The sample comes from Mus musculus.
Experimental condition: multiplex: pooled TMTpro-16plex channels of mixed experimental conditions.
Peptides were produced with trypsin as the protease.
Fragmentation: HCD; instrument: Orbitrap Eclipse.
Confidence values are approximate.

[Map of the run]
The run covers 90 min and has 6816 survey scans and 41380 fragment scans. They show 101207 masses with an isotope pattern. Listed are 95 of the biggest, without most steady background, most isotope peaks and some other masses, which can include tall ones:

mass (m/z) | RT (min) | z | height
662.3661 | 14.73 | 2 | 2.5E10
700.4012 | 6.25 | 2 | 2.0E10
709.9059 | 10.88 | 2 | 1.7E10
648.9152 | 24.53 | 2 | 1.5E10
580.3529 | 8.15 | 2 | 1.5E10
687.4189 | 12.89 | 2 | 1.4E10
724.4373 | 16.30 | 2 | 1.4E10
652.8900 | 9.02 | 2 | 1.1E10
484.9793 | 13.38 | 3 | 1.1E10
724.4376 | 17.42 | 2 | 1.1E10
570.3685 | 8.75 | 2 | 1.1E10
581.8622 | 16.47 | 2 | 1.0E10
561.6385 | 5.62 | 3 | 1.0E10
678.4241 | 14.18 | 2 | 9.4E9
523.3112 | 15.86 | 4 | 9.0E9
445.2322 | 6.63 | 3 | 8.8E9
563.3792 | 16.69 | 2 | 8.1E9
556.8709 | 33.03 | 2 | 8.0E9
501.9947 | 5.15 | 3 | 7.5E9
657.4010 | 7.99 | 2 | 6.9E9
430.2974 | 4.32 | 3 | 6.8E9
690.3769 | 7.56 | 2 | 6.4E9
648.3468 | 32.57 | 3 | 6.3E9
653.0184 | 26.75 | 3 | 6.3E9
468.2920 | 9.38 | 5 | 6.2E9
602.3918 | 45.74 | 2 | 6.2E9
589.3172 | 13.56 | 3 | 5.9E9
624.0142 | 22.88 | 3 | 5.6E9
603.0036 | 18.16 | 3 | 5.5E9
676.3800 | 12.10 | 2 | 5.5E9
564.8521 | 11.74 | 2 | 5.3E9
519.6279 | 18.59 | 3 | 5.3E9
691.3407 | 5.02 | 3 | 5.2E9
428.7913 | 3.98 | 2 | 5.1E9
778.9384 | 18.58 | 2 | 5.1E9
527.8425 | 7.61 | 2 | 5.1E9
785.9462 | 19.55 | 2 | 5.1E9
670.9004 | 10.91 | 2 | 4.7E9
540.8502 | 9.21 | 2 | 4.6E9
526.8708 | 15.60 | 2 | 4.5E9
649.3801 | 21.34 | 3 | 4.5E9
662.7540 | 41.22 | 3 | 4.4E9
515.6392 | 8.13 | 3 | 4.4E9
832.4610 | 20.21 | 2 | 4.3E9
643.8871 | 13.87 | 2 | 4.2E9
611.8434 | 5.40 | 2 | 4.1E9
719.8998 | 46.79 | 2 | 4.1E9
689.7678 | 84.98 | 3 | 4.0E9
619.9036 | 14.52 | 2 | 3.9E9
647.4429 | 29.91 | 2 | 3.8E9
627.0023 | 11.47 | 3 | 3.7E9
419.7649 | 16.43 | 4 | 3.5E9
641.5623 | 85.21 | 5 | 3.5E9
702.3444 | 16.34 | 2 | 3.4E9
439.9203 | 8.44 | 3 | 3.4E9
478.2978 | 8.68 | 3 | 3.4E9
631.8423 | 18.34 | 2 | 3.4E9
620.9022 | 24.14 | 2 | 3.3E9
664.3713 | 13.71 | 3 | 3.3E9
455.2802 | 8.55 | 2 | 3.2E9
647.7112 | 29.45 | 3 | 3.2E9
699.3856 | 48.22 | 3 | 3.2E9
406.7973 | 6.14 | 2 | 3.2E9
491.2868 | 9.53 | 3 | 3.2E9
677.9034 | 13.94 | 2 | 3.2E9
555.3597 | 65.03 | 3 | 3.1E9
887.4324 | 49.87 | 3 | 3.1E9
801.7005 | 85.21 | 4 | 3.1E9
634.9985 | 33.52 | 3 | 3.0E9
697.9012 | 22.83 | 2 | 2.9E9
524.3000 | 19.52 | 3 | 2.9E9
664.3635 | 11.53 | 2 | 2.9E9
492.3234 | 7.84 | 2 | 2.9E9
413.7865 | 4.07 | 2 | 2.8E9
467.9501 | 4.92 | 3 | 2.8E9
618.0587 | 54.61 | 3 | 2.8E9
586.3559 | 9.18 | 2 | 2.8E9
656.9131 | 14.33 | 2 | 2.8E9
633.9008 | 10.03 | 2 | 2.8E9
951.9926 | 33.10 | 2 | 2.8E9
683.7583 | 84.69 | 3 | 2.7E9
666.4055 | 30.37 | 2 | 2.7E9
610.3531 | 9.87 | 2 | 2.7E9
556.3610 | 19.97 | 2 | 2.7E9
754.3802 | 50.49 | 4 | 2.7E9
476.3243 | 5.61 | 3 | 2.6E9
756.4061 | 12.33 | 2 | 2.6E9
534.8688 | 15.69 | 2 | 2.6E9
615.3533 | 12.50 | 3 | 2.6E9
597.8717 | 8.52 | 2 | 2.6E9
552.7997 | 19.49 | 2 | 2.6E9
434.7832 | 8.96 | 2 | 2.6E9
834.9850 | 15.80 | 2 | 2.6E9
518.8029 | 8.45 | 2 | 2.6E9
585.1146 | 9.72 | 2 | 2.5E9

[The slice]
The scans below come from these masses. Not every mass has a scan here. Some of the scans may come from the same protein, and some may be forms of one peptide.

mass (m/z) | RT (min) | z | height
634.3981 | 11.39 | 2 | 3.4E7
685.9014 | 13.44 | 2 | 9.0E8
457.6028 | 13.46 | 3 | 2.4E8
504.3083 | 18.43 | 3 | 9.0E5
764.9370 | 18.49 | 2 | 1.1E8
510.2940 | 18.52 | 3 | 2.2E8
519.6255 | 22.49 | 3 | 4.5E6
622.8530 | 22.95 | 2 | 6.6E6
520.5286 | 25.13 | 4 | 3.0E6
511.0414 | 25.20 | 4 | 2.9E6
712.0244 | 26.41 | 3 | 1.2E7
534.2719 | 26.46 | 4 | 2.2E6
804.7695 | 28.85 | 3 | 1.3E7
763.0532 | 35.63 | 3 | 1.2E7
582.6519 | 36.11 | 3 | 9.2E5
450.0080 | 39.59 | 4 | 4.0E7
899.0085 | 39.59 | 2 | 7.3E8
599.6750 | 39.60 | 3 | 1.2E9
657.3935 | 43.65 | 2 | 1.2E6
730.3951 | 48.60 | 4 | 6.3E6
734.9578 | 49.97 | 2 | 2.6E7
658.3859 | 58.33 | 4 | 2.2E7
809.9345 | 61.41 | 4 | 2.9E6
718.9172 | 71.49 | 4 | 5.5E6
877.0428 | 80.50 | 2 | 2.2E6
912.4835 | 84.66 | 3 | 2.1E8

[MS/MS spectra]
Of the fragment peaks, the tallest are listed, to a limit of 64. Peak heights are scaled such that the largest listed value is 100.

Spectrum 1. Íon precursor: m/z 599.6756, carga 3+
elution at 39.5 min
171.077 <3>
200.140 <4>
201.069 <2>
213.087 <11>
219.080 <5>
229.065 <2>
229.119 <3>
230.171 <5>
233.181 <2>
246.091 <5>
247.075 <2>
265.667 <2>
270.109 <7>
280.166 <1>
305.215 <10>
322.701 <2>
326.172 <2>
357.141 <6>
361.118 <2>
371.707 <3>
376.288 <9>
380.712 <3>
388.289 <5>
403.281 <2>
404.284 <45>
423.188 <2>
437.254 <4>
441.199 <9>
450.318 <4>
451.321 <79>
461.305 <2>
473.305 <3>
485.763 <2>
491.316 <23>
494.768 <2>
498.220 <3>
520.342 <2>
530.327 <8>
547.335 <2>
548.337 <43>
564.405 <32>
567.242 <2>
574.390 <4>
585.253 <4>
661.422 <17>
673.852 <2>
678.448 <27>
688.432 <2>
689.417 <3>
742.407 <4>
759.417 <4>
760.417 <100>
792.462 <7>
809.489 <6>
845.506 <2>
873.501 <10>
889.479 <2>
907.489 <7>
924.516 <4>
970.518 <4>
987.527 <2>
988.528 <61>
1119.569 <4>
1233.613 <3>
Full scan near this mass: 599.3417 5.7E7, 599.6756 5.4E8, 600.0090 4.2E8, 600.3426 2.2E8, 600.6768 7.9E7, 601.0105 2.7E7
Ions assigned:
451.32,y1+ +K(tmtpro)
564.41,y2+ +L
678.45,y3+ +N
809.49,y4+ +M
924.52,y5+ +D
404.28,b1+ +(tmtpro)-V
491.32,b2+ +S
548.34,b3+ +G
760.42,b5+ +PD
873.50,b6+ +L
988.53,b7+ +D
1119.57,b8+ +M
1233.61,b9+ +N
661.42,y3-NH3+
792.46,y4-NH3+
907.49,y5-NH3+
473.31,b2-H2O+
530.33,b3-H2O+
742.41,b5-H2O+
970.52,b7-H2O+
376.29,a1+
520.34,a3+
845.51,a6+
213.09,internal PD
219.08,internal DM-CO
229.12,internal DL
246.09,internal MN
247.08,internal DM
270.11,internal GPD
326.17,internal PDL
357.14,internal SGPD
361.12,internal DMN
441.20,internal PDLD
305.22,whole tag
Candidates, best first:
* (tmtpro)-VSGPDLDMNLK(tmtpro), probability 99%

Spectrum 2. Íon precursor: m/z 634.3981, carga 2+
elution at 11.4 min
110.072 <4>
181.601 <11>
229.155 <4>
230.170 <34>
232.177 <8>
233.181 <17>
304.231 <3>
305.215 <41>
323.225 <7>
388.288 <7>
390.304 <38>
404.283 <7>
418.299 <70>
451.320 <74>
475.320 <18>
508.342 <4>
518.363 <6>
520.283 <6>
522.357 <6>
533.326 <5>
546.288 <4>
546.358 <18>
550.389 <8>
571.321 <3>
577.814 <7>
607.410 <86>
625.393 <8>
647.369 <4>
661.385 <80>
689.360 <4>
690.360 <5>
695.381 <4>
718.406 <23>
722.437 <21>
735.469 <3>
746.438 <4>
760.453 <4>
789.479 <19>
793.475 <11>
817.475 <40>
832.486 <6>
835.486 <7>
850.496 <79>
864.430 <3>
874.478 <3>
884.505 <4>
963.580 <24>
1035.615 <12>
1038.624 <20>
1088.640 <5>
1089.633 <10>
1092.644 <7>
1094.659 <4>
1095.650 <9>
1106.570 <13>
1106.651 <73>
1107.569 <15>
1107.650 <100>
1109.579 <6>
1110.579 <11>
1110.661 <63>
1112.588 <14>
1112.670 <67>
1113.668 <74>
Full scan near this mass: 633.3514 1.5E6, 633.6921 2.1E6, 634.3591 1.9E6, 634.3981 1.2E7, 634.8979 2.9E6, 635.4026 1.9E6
Ions assigned:
451.32,y1+ +K(tmtpro)
550.39,y2+ +V
607.41,y3+ +G
722.44,y4+ +D
793.48,y5+ +A
850.50,y6+ +G
418.30,b1+ +(tmtpro)-I
475.32,b2+ +G
546.36,b3+ +A
661.39,b4+ +D
718.41,b5+ +G
817.48,b6+ +V
832.49,y6-H2O+
390.30,a1+
518.36,a3+
789.48,a6+
625.39,prec-H2O++
305.22,whole tag
Candidates, best first:
* (tmtpro)-IGADGVK(tmtpro), probability 99%

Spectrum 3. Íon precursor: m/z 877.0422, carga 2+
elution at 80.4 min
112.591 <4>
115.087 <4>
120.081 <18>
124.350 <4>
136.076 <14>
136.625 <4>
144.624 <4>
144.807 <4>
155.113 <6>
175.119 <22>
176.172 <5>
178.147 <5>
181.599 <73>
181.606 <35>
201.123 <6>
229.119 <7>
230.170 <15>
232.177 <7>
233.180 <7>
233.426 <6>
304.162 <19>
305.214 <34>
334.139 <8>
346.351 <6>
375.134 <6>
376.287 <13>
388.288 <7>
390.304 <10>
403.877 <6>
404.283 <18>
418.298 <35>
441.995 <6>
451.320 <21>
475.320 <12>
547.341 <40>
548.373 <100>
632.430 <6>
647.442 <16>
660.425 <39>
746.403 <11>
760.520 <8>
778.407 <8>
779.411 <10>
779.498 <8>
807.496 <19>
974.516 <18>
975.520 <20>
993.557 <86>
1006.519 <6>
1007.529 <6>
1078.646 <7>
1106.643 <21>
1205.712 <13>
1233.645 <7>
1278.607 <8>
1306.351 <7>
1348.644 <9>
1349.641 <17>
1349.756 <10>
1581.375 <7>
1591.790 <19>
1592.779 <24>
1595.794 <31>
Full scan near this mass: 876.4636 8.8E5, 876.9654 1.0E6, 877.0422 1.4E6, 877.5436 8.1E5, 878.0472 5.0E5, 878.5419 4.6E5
Ions assigned:
451.32,y1+ +K(tmtpro)
548.37,y2+ +P
647.44,y3+ +V
760.52,y4+ +I
418.30,b1+ +(tmtpro)-L
547.34,b2+ +E
660.43,b3+ +L
807.50,b4+ +F
993.56,b6+ +AD
1106.64,b7+ +I
1205.71,b8+ +V
390.30,a1+
632.43,a3+
779.50,a4+
1078.65,a7+
201.12,internal DI-CO
229.12,internal DI
334.14,internal FAD
120.08,immonium F
305.21,whole tag
Candidates, best first:
* (tmtpro)-LELFADIVPK(tmtpro), probability 99%

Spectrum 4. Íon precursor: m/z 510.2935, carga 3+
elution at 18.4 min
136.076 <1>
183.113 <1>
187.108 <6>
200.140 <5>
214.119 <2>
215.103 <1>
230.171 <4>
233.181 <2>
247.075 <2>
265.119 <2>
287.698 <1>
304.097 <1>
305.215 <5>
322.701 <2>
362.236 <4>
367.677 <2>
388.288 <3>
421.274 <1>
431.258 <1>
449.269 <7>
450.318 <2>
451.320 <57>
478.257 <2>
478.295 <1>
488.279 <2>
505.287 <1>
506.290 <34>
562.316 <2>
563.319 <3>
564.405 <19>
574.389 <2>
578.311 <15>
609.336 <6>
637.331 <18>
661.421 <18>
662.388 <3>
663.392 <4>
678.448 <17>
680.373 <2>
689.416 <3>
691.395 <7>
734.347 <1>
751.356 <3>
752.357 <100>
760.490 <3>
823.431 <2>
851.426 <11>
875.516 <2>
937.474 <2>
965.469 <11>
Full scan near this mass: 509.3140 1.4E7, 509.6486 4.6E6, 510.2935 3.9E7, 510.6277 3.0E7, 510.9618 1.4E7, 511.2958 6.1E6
Ions assigned:
451.32,y1+ +K(tmtpro)
564.41,y2+ +L
678.45,y3+ +N
362.24,b1+ +(tmtpro)-G
449.27,b2+ +S
506.29,b3+ +G
637.33,b4+ +M
752.36,b5+ +D
851.43,b6+ +V
965.47,b7+ +N
661.42,y3-NH3+
760.49,y4-NH3+
875.52,y5-NH3+
431.26,b2-H2O+
488.28,b3-H2O+
734.35,b5-H2O+
421.27,a2+
478.30,a3+
609.34,a4+
823.43,a6+
937.47,a7+
187.11,internal DV-CO
214.12,internal VN
215.10,internal DV
247.08,internal MD
304.10,internal GMD
305.22,whole tag
Candidates, best first:
* (tmtpro)-GSGMDVNLK(tmtpro), probability 99%

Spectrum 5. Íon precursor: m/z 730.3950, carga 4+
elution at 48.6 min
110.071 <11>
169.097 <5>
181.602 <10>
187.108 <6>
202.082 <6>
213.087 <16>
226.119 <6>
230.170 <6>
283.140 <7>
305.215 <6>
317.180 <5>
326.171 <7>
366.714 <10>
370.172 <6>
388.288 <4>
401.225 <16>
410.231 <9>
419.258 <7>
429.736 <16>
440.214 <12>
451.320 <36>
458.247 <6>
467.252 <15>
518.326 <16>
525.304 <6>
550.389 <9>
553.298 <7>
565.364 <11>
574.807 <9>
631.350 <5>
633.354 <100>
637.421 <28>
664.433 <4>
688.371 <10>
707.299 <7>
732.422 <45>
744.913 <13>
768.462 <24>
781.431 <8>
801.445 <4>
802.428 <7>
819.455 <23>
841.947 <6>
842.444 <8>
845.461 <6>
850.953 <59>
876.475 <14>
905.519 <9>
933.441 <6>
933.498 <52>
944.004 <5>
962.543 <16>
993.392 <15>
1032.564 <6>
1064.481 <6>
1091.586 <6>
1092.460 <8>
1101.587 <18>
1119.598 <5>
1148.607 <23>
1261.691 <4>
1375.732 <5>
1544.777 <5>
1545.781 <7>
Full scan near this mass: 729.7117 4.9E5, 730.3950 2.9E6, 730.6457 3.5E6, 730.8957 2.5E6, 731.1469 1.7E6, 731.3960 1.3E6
Ions assigned:
451.32,y1+ +K(tmtpro)
550.39,y2+ +V
637.42,y3+ +S
768.46,y4+ +M
905.52,y5+ +H
962.54,y6+ +G
1091.59,y7+ +E
1148.61,y8+ +G
574.81,y8++
1261.69,y9+ +L
631.35,y9++
1375.73,y10+ +N
688.37,y10++
744.91,y11++ +I
802.43,y12++ +D
850.95,y13++ +P
944.00,y15++ +SV
419.26,b2+ +(tmtpro)-GG
518.33,b3+ +V
633.35,b4+ +D
732.42,b5+ +V
819.46,b6+ +S
876.48,b7+ +G
933.50,b8+ +G
1032.56,b9+ +V
1119.60,b10+ +S
841.95,y13-H2O++
842.44,y13-NH3++
801.45,b6-H2O+
1101.59,b10-H2O+
169.10,internal VS-H2O
187.11,internal VS
202.08,internal SGG
213.09,internal PD
326.17,internal PDI
440.21,internal PDIN
553.30,internal PDINL
110.07,immonium H
305.22,whole tag
Candidates, best first:
* (tmtpro)-GGVDVSGGVSVPDINLGEGHMSVK(tmtpro), probability 99%

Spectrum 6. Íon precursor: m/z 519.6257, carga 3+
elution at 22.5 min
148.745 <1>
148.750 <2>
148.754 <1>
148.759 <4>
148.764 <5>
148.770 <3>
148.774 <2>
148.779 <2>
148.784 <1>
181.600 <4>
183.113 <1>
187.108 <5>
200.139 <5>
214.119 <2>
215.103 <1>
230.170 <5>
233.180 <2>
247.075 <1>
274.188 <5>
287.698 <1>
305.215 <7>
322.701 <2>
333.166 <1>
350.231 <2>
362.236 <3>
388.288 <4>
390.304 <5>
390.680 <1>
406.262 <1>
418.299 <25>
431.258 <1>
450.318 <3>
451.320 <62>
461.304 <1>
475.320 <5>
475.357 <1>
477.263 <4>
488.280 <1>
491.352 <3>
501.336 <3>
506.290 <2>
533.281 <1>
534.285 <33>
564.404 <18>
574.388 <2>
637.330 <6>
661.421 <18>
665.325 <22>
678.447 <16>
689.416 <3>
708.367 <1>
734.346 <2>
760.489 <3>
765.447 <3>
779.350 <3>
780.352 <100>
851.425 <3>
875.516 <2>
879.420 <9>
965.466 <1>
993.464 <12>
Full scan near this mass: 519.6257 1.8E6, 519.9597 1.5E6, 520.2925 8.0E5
Compared with scan 4, this peptide measures about 28.00 Da heavier. Recurring here: scan 4's b1+, y1+, y2+ and y3+. Moved by the same mass: that scan's b2+ to 477.26, b3+ to 534.29, b4+ to 665.33, b5+ to 780.35, b6+ to 879.42.
Ions assigned:
451.32,y1+ +K(tmtpro)
564.40,y2+ +L
678.45,y3+ +N
362.24,b1+ +(tmtpro)-G
477.26,b2+ +S(fo)
534.29,b3+ +G
665.33,b4+ +M
780.35,b5+ +D
879.42,b6+ +V
993.46,b7+ +N
661.42,y3-NH3+
760.49,y4-NH3+
875.52,y5-NH3+
506.29,a3+
637.33,a4+
851.43,a6+
965.47,a7+
187.11,internal DV-CO
214.12,internal VN
215.10,internal DV
247.08,internal MD
305.22,whole tag
Candidates, best first:
* (tmtpro)-GS(fo)GMDVNLK(tmtpro), probability 85%
* something else, probability 15%

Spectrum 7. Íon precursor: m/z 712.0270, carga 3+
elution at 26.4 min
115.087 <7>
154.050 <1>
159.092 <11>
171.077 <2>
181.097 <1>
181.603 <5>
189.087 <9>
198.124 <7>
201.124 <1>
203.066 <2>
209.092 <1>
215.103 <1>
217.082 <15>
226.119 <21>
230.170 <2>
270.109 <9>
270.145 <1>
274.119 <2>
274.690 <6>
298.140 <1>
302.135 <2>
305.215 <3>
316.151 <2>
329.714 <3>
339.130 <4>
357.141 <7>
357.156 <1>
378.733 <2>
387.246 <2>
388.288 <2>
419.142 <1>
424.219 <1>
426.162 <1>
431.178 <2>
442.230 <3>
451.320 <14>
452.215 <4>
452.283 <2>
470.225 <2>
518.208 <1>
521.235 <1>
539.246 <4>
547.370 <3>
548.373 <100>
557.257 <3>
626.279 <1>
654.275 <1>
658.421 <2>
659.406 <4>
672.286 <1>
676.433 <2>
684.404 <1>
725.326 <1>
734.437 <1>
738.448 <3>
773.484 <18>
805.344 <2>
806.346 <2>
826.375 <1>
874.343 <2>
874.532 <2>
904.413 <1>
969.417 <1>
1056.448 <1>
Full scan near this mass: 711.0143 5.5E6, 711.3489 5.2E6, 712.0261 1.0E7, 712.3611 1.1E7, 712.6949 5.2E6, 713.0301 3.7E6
Ions assigned:
451.32,y1+ +K(tmtpro)
548.37,y2+ +P
274.69,y2++
676.43,y3+ +Q
773.48,y4+ +P
387.25,y4++
874.53,y5+ +T
217.08,b2+ +SE
316.15,b3+ +V
431.18,b4+ +D
518.21,b5+ +S
672.29,b7+ +PG
874.34,b9+ +DS
658.42,y3-H2O+
659.41,y3-NH3+
378.73,y4-NH3++
298.14,b3-H2O+
654.28,b7-H2O+
969.42,b10-H2O+
1056.45,b11-H2O+
189.09,a2+
198.12,internal PQ-CO
201.12,internal SL
203.07,internal DS
215.10,internal VD
226.12,internal PQ
270.11,internal PGD
274.12,internal SW
302.14,internal VDS
357.14,internal DSPG
424.22,internal TPQP
470.23,internal PGDSL
557.26,internal PGDSLS
159.09,immonium W
305.22,whole tag
Candidates, best first:
* SEVDSPGDSLSWTPQPK(tmtpro), probability 99%

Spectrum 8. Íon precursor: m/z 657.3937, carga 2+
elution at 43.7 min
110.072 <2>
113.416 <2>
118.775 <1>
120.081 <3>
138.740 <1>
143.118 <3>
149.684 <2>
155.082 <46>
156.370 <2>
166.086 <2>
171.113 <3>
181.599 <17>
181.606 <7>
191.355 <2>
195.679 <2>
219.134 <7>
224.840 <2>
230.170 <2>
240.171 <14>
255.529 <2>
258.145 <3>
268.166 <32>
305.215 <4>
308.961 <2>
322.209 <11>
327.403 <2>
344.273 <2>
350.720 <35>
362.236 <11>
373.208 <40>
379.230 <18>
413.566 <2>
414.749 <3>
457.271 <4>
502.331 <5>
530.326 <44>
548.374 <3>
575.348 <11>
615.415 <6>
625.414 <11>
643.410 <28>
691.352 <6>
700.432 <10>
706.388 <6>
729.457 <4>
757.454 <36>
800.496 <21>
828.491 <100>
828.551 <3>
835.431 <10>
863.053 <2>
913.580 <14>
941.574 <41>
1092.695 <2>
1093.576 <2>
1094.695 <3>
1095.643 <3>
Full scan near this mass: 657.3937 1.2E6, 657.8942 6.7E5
Ions assigned:
219.13,y2+ +IS
373.21,y4+ +PG
362.24,b1+ +(tmtpro)-G
530.33,b3+ +PA
643.41,b4+ +I
700.43,b5+ +G
757.45,b6+ +G
828.49,b7+ +A
941.57,b8+ +L
1095.64,b10+ +PG
258.15,y3-H2O+
502.33,a3+
615.42,a4+
729.46,a6+
800.50,a7+
913.58,a8+
143.12,internal IG-CO
155.08,internal PG
171.11,internal IG
268.17,internal LPG
305.22,whole tag
Candidates, best first:
* (tmtpro)-GPAIGGALPGIS, probability 99%

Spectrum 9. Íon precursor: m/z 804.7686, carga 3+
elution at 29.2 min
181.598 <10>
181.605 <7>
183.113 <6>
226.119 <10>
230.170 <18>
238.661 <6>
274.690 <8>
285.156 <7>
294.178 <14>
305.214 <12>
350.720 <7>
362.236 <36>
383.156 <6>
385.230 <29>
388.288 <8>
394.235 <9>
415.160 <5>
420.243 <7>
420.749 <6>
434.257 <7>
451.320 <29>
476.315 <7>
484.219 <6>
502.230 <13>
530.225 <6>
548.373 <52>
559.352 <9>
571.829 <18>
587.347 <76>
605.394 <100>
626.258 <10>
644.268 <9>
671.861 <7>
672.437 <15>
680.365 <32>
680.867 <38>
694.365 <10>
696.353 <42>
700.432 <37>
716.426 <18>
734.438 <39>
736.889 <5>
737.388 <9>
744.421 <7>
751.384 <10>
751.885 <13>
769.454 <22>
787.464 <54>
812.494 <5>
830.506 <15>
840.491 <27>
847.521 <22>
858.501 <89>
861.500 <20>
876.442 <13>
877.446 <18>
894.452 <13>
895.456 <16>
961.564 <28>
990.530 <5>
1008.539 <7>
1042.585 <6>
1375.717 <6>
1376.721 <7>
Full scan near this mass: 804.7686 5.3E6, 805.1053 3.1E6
Ions assigned:
451.32,y1+ +K(tmtpro)
548.37,y2+ +P
274.69,y2++
605.39,y3+ +G
734.44,y4+ +E
847.52,y5+ +L
961.56,y6+ +N
362.24,b1+ +(tmtpro)-G
587.35,b3+ +PQ
700.43,b4+ +I
787.46,b5+ +S
858.50,b6+ +A
1042.59,b8+ +PS
716.43,y4-H2O+
769.45,b5-H2O+
840.49,b6-H2O+
559.35,a3+
672.44,a4+
830.51,a6+
226.12,internal PQ
305.21,whole tag
Candidates, best first:
* (tmtpro)-GPQISAPSM(ox)DFNLEGPK(tmtpro), probability 90%

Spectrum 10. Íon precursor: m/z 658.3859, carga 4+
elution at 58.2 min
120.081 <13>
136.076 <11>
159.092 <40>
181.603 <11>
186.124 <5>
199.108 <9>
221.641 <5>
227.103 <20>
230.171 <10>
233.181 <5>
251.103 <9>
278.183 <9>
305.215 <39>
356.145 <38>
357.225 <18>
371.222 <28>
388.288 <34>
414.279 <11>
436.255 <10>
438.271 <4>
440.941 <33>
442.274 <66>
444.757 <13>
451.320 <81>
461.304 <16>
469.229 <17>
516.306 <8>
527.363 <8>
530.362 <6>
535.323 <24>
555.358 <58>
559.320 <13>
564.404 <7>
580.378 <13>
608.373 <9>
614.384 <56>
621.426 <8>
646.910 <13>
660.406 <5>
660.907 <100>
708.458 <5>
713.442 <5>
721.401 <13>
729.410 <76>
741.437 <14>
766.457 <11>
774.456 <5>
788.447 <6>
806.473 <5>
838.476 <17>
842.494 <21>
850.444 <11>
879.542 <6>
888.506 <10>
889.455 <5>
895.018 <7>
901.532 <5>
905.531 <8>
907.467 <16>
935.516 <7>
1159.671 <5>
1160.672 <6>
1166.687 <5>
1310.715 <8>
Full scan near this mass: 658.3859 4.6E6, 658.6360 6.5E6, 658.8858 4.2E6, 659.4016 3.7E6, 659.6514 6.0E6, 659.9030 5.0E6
Ions assigned:
451.32,y1+ +K(tmtpro)
614.38,y2+ +Y
729.41,y3+ +D
842.49,y4+ +I
1310.72,y8+
442.27,b1+ +(tmtpro)-H
221.64,b1++
555.36,b2+ +L
278.18,b2++
741.44,b3+ +W
371.22,b3++
888.51,b4+ +F
444.76,b4++
660.91,b5++ +K(tmtpro)
440.94,b5+++
516.31,b7+++ +PE
838.48,b8++ +E
559.32,b8+++
895.02,b9++ +L
414.28,a1+
527.36,a2+
713.44,a3+
199.11,internal PE-CO
227.10,internal PE
356.15,internal PEE
469.23,internal PEEL
530.36,internal K(tmtpro)P
580.38,internal FK(tmtpro)
766.46,internal WFK(tmtpro)
788.45,internal K(tmtpro)PEE
806.47,internal FK(tmtpro)PE
879.54,internal LWFK(tmtpro)
120.08,immonium F
136.08,immonium Y
159.09,immonium W
305.22,whole tag
Candidates, best first:
* (tmtpro)-HLWFK(tmtpro)PEELIDYK(tmtpro), probability 99%

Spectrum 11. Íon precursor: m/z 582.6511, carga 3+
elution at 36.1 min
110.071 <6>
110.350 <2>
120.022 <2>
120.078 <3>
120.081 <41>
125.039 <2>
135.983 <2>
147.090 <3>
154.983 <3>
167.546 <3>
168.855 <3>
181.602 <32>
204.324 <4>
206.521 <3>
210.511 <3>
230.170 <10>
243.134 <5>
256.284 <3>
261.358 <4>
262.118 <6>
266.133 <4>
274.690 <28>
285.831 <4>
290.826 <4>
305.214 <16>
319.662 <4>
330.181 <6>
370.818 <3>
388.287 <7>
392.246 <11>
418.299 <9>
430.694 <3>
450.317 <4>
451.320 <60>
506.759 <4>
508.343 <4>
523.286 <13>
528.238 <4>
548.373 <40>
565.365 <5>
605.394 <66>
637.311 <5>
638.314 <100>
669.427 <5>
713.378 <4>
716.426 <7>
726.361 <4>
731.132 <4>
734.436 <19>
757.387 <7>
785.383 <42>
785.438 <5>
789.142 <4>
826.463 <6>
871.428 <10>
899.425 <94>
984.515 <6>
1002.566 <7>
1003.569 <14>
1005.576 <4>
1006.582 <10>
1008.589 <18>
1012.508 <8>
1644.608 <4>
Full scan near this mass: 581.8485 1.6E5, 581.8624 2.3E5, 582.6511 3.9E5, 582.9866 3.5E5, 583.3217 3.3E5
Relative to scan 9, this peptide measures about 666.35 Da lighter. Recurring here: that scan's y1+, y2+, y2++, y3+ and y4+.
Ions assigned:
451.32,y1+ +K(tmtpro)
548.37,y2+ +P
274.69,y2++
605.39,y3+ +G
734.44,y4+ +E
392.25,b1+ +(tmtpro)-S
523.29,b2+ +M
638.31,b3+ +D
785.38,b4+ +F
899.43,b5+ +N
1012.51,b6+ +L
716.43,y4-H2O+
757.39,a4+
871.43,a5+
984.52,a6+
243.13,internal LE
262.12,internal FN
120.08,immonium F
305.21,whole tag
Candidates, best first:
* (tmtpro)-SMDFNLEGPK(tmtpro), probability 99%

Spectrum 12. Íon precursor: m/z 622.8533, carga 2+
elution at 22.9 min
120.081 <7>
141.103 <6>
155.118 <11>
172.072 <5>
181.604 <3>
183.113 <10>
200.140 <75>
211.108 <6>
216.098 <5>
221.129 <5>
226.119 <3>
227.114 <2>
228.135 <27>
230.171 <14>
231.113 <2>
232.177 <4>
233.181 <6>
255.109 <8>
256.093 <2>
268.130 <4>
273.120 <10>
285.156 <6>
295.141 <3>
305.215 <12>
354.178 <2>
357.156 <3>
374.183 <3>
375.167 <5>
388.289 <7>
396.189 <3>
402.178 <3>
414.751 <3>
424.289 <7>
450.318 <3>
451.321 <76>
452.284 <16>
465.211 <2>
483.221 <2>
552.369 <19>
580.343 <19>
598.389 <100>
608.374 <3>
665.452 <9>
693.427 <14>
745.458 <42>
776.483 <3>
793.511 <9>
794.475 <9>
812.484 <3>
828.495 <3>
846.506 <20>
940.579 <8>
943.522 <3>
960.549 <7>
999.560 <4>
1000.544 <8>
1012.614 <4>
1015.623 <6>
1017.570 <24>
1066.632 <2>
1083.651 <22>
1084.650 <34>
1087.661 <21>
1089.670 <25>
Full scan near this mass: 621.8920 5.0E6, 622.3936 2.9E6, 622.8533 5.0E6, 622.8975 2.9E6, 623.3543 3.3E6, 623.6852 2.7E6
Ions assigned:
451.32,y1+ +K(tmtpro)
598.39,y2+ +F
745.46,y3+ +F
846.51,y4+ +T
960.55,y5+ +N
1017.57,y6+ +G
228.14,b2+ +NI
285.16,b3+ +G
828.50,y4-H2O+
414.75,y4-H2O++
943.52,y5-NH3+
999.56,y6-H2O+
1000.54,y6-NH3+
211.11,b2-NH3+
268.13,b3-NH3+
483.22,b5-NH3+
200.14,a2+
172.07,internal GN
216.10,internal NT
255.11,internal GNT-H2O
273.12,internal GNT
120.08,immonium F
305.22,whole tag
Candidates, best first:
* NIGNTFFK(tmtpro), probability 99%

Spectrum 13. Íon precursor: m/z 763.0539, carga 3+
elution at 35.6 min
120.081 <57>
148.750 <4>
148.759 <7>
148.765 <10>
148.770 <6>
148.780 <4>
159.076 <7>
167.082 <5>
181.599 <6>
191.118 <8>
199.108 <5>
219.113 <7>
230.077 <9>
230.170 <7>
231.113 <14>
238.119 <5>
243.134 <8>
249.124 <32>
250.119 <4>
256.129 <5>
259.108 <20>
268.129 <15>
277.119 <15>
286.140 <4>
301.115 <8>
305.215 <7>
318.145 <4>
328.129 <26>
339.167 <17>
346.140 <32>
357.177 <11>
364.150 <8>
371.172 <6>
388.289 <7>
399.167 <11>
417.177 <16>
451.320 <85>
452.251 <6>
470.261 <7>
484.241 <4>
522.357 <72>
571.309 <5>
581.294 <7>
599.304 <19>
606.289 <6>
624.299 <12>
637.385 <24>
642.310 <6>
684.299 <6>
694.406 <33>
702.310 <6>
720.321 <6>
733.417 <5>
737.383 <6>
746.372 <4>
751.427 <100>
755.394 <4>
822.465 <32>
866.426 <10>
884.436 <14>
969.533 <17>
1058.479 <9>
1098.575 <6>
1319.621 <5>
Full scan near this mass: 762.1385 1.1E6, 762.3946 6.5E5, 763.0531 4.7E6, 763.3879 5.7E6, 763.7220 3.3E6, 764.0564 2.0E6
Ions assigned:
451.32,y1+ +K(tmtpro)
522.36,y2+ +A
637.39,y3+ +D
694.41,y4+ +G
751.43,y5+ +G
822.47,y6+ +A
969.53,y7+ +F
1098.58,y8+ +E
277.12,b2+ +EF
364.15,b3+ +S
720.32,b7+
733.42,y5-H2O+
259.11,b2-H2O+
346.14,b3-H2O+
417.18,b4-H2O+
702.31,b7-H2O+
1058.48,b11-H2O+
249.12,a2+
159.08,internal SA
191.12,internal FA-CO
199.11,internal TP
219.11,internal FA
230.08,internal GGD
238.12,internal SAP-H2O
243.13,internal LE
256.13,internal SAP
268.13,internal PST-H2O
286.14,internal PST
301.12,internal AGGD
357.18,internal APST
470.26,internal PTGTL
484.24,internal PSTPT
599.30,internal PTGTLE
120.08,immonium F
305.22,whole tag
Candidates, best first:
* EFSAPSTPTGTLEFAGGDAK(tmtpro), probability 99%

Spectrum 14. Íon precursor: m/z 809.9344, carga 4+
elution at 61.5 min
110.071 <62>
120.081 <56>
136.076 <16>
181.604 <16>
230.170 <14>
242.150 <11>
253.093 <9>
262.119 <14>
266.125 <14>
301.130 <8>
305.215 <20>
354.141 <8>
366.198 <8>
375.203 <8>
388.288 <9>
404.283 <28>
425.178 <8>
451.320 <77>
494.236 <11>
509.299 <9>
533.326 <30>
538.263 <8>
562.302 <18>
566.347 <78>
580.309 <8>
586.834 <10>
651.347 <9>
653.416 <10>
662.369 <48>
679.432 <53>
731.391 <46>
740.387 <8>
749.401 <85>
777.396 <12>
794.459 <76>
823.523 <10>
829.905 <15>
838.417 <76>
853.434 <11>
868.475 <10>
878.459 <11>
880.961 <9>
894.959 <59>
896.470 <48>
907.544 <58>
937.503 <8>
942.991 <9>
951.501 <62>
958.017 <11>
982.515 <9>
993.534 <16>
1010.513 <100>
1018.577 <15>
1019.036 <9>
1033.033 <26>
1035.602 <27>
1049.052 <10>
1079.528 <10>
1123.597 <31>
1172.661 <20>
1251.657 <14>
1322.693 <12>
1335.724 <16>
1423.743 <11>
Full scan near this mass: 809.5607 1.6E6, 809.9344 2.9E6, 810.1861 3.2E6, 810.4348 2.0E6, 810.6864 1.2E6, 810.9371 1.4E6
Ions assigned:
451.32,y1+ +K(tmtpro)
566.35,y2+ +D
679.43,y3+ +I
794.46,y4+ +D
907.54,y5+ +L
1035.60,y6+ +Q
1172.66,y7+ +H
586.83,y7++
1335.72,y8+ +Y
958.02,y13++
993.53,y14++ +A
404.28,b1+ +(tmtpro)-V
533.33,b2+ +E
662.37,b3+ +E
749.40,b4+ +S
896.47,b5+ +F
1010.51,b6+ +N
1123.60,b7+ +L
1251.66,b8+ +Q
1322.69,b9+ +A
1423.74,b10+ +T
838.42,b12++ +HD
894.96,b13++ +L
951.50,b14++ +L
1033.03,b15++ +Y
777.40,b17+++ +HQ
853.43,b19+++ +LD
1018.58,y6-NH3+
509.30,y6-H2O++
1049.05,y15-NH3++
731.39,b4-H2O+
878.46,b5-H2O+
829.91,b12-NH3++
942.99,b14-NH3++
868.48,a5+
982.52,a6+
242.15,internal LQ
253.09,internal HD
262.12,internal FN
266.13,internal HQ
301.13,internal YH
354.14,internal THD
375.20,internal FNL
425.18,internal ATHD
494.24,internal HQLD
110.07,immonium H
120.08,immonium F
136.08,immonium Y
305.22,whole tag
Candidates, best first:
* (tmtpro)-VEESFNLQATHDLLYHQLDIDK(tmtpro), probability 99%

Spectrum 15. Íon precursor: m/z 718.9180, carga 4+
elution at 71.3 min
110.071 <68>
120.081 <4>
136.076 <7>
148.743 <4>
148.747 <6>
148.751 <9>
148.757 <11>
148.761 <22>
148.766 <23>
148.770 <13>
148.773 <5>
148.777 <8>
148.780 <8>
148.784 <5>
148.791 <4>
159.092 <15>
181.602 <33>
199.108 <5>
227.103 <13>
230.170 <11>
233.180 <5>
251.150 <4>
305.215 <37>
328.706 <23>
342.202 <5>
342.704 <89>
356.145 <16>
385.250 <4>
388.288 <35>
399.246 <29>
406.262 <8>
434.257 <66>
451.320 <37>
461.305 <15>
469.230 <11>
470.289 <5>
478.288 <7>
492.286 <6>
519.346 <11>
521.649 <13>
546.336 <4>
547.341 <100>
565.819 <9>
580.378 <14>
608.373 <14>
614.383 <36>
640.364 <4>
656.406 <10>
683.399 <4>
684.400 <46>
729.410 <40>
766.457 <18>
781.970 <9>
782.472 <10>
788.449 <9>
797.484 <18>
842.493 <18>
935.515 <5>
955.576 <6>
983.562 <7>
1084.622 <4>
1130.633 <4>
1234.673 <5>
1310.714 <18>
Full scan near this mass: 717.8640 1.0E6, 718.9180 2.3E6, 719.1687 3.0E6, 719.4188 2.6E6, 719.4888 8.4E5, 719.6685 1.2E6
Compared with scan 10, this peptide measures about 242.13 Da heavier. Recurring here: that scan's y1+, y2+, y3+, y4+ and y8+. Moved by the same mass, divided by the ion's charge: scan 10's b1+ to 684.40 (b3+ here), b1++ to 342.70 (b3++ here), b2+ to 797.48 (b4+ here), b2++ to 399.25 (b4++ here), b3+ to 983.56 (b5+ here).
Ions assigned:
451.32,y1+ +K(tmtpro)
614.38,y2+ +Y
729.41,y3+ +D
842.49,y4+ +I
955.58,y5+ +L
478.29,y5++
1084.62,y6+ +E
1310.71,y8+ +PE
434.26,b1+ +(tmtpro)-E
547.34,b2+ +I
684.40,b3+ +H
342.70,b3++
797.48,b4+ +L
399.25,b4++
983.56,b5+ +W
492.29,b5++
1130.63,b6+ +F
565.82,b6++
781.97,b7++ +K(tmtpro)
521.65,b7+++
406.26,a1+
519.35,a2+
656.41,a3+
199.11,internal PE-CO
227.10,internal PE
251.15,internal IH
342.20,internal LID
356.15,internal PEE
469.23,internal PEEL
580.38,internal FK(tmtpro)
766.46,internal WFK(tmtpro)
788.45,internal K(tmtpro)PEE
110.07,immonium H
120.08,immonium F
136.08,immonium Y
159.09,immonium W
305.22,whole tag
782.47,b7++ M+1
Candidates, best first:
* (tmtpro)-EIHLWFK(tmtpro)PEELIDYK(tmtpro), probability 99%

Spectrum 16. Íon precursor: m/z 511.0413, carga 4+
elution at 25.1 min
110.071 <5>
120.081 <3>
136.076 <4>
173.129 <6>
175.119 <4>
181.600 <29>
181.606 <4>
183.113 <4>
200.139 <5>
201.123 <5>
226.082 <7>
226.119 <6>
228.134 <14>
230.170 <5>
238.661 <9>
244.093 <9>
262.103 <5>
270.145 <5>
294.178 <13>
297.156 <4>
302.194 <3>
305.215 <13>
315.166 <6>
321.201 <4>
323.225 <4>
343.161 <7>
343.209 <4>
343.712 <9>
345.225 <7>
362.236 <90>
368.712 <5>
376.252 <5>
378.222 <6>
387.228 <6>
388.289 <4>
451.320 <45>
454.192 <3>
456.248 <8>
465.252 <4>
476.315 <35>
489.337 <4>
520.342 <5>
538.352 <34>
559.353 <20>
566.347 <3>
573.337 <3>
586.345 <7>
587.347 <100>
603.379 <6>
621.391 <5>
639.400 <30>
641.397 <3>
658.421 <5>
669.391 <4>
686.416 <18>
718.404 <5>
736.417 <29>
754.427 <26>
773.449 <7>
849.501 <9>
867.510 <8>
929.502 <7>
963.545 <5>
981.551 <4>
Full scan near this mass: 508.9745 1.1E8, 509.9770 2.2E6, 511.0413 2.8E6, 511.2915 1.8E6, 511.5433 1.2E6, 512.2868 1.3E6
Ions assigned:
451.32,y1+ +K(tmtpro)
538.35,y2+ +S
639.40,y3+ +T
754.43,y4+ +D
867.51,y5+ +L
981.55,y6+ +N
362.24,b1+ +(tmtpro)-G
587.35,b3+ +PQ
686.42,b4+ +V
773.45,b5+ +S
520.34,y2-H2O+
621.39,y3-H2O+
736.42,y4-H2O+
368.71,y4-H2O++
849.50,y5-H2O+
963.55,y6-H2O+
669.39,b4-NH3+
929.50,b7-H2O+
559.35,a3+
658.42,a4+
173.13,internal SL-CO
183.11,internal SL-H2O
200.14,internal QV-CO
201.12,internal SL
226.12,internal PQ
228.13,internal QV
244.09,internal SSS-H2O
262.10,internal SSS
297.16,internal QVS-H2O
315.17,internal QVS
343.16,internal NLD
456.25,internal LNLD
305.22,whole tag
Candidates, best first:
* (tmtpro)-GPQVSSSLNLDTSK(tmtpro), probability 99%

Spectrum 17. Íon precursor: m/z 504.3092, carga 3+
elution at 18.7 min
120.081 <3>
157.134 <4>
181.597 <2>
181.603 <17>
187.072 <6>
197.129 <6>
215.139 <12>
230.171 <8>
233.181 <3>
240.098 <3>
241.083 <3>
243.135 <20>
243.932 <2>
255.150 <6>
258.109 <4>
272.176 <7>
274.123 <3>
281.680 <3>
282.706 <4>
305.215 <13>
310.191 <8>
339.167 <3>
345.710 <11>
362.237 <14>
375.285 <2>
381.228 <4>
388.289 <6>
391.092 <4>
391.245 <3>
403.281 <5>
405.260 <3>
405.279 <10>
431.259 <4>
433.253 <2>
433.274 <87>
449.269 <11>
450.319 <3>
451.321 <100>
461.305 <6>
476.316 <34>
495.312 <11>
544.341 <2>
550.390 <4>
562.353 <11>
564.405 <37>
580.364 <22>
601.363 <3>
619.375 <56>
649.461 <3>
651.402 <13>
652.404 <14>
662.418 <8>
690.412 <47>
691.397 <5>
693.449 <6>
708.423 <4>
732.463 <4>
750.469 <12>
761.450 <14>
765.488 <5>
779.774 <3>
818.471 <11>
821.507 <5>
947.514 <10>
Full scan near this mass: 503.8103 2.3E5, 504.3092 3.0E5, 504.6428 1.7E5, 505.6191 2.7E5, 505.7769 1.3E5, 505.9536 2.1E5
Ions assigned:
451.32,y1+ +K(tmtpro)
564.41,y2+ +L
282.71,y2++
693.45,y3+ +E
750.47,y4+ +G
821.51,y5+ +A
362.24,b1+ +(tmtpro)-G
449.27,b2+ +S
562.35,b3+ +L
619.38,b4+ +G
690.41,b5+ +A
761.45,b6+ +A
818.47,b7+ +G
947.51,b8+ +E
732.46,y4-H2O+
431.26,b2-H2O+
544.34,b3-H2O+
601.36,b4-H2O+
662.42,a5+
187.07,internal GE
215.14,internal EL-CO
240.10,internal AGE-H2O
243.14,internal EL
258.11,internal AGE
305.22,whole tag
Candidates, best first:
* (tmtpro)-GSLGAAGELK(tmtpro), probability 99%

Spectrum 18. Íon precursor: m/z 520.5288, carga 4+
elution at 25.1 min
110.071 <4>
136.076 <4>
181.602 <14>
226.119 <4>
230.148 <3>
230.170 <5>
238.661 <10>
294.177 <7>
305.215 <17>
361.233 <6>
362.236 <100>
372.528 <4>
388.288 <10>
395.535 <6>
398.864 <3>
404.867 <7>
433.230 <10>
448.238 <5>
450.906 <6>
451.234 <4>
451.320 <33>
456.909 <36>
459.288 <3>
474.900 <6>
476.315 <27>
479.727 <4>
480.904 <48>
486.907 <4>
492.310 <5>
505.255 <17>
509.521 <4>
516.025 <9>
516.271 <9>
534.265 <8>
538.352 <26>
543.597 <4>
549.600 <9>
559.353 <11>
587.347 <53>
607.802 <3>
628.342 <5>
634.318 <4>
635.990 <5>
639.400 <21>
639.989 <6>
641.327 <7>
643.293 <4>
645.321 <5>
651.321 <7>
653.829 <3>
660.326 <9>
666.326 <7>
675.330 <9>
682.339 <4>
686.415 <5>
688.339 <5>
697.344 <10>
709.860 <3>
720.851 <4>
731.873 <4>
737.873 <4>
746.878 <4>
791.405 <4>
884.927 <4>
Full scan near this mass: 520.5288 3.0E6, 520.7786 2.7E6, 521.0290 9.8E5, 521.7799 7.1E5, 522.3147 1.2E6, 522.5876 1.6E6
Compared with scan 16, the neutral mass is about 37.95 Da heavier. Shared peaks include scan 16's b1+, b3+, b4+, y1+, y2+ and y3+.
Ions assigned:
451.32,y1+ +K(tmtpro)
538.35,y2+ +S
639.40,y3+ +T
653.83,y9++
697.34,y10++ +S
746.88,y11++ +V
362.24,b1+ +(tmtpro)-G
459.29,b2+ +P
587.35,b3+ +Q
686.42,b4+ +V
645.32,y9-NH3++
688.34,y10-H2O++
737.87,y11-H2O++
559.35,a3+
516.03,prec-H2O++++
516.27,prec-NH3++++
226.12,internal PQ
305.22,whole tag
Candidates, best first:
* (tmtpro)-GPQVSSSLNLDTSK(tmtpro) + a calcium ion in place of two protons (+37.947 Da) (site open), probability 90%

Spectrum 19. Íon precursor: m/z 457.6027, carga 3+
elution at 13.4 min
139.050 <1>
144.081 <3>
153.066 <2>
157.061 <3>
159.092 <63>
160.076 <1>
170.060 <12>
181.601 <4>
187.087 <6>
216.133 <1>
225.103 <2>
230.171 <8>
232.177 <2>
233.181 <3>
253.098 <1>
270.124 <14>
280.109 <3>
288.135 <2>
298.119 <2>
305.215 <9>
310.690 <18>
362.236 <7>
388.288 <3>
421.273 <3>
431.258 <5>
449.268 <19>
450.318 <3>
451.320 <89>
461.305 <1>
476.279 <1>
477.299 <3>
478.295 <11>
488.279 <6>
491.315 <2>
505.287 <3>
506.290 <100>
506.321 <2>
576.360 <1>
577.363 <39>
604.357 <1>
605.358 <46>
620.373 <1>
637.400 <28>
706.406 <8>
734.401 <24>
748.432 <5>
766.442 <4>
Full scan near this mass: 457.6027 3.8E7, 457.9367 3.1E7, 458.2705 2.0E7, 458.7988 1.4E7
Ions assigned:
451.32,y1+ +K(tmtpro)
637.40,y2+ +W
766.44,y3+ +E
505.29,y6++ +SGV
362.24,b1+ +(tmtpro)-G
449.27,b2+ +S
506.29,b3+ +G
605.36,b4+ +V
734.40,b5+ +E
620.37,y2-NH3+
310.69,y2-NH3++
748.43,y3-H2O+
431.26,b2-H2O+
488.28,b3-H2O+
421.27,a2+
478.30,a3+
577.36,a4+
706.41,a5+
159.09,immonium W
305.22,whole tag
Candidates, best first:
* (tmtpro)-GSGVEWK(tmtpro), probability 99%

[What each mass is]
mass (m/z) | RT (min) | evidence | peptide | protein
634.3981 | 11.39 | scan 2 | (tmtpro)-IGADGVK(tmtpro) | Ahnak
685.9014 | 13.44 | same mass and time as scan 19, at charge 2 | (tmtpro)-GSGVEWK(tmtpro) | Ahnak
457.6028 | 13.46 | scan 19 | (tmtpro)-GSGVEWK(tmtpro) | Ahnak
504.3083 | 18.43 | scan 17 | (tmtpro)-GSLGAAGELK(tmtpro) | Ahnak
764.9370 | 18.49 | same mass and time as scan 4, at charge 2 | (tmtpro)-GSGMDVNLK(tmtpro) | Ahnak
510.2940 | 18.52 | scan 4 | (tmtpro)-GSGMDVNLK(tmtpro) | Ahnak
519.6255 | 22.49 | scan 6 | (tmtpro)-GS(fo)GMDVNLK(tmtpro) | Ahnak
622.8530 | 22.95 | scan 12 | NIGNTFFK(tmtpro) | Ppid
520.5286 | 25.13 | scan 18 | (tmtpro)-GPQVSSSLNLDTSK(tmtpro) with a calcium ion in place of two protons (+37.947 Da) (unlocalised) | Ahnak
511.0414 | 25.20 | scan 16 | (tmtpro)-GPQVSSSLNLDTSK(tmtpro) | Ahnak
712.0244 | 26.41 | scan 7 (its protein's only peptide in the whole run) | SEVDSPGDSLSWTPQPK(tmtpro) | Kiaa1671 (rests on one peptide)
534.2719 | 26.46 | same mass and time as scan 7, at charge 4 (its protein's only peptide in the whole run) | SEVDSPGDSLSWTPQPK(tmtpro) | Kiaa1671 (rests on one peptide)
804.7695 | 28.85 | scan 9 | (tmtpro)-GPQISAPSM(ox)DFNLEGPK(tmtpro) | Ahnak
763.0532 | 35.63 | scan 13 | EFSAPSTPTGTLEFAGGDAK(tmtpro) | Ahnak
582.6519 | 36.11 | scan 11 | (tmtpro)-SMDFNLEGPK(tmtpro) | Ahnak
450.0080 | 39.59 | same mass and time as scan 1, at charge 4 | (tmtpro)-VSGPDLDMNLK(tmtpro) | Ahnak
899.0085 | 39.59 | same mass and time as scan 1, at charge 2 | (tmtpro)-VSGPDLDMNLK(tmtpro) | Ahnak
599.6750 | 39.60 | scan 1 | (tmtpro)-VSGPDLDMNLK(tmtpro) | Ahnak
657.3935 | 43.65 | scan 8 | (tmtpro)-GPAIGGALPGIS | Ahnak
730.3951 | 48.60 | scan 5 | (tmtpro)-GGVDVSGGVSVPDINLGEGHMSVK(tmtpro) | Ahnak
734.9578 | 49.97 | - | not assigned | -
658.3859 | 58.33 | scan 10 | (tmtpro)-HLWFK(tmtpro)PEELIDYK(tmtpro) | Nme2
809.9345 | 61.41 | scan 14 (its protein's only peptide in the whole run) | (tmtpro)-VEESFNLQATHDLLYHQLDIDK(tmtpro) | Alg12 (rests on one peptide)
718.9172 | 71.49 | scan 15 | (tmtpro)-EIHLWFK(tmtpro)PEELIDYK(tmtpro) | Nme2
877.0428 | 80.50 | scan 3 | (tmtpro)-LELFADIVPK(tmtpro) | Ppid
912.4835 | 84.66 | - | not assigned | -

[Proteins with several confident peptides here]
- Scans 1, 2, 4, 5, 6, 8, 9, 11, 13, 16, 17, 18 and 19: 11 peptides of AHNAK nucleoprotein (Ahnak, E9Q616). These scans cover residues 5077-5087, 5120-5126, 5215-5240, 5243-5264, 5341-5385 and 5561-5580 of its 5656 residues.
- Scans 3 and 12: 2 peptides of Peptidyl-prolyl cis-trans isomerase D (Ppid, Q9CR16). These scans cover residues 34-43 and 228-235 of its 370 residues.
- Scans 10 and 15: 2 peptides of Nucleoside diphosphate kinase B (Nme2, Q01768). These scans cover residues 129-143 of its 152 residues.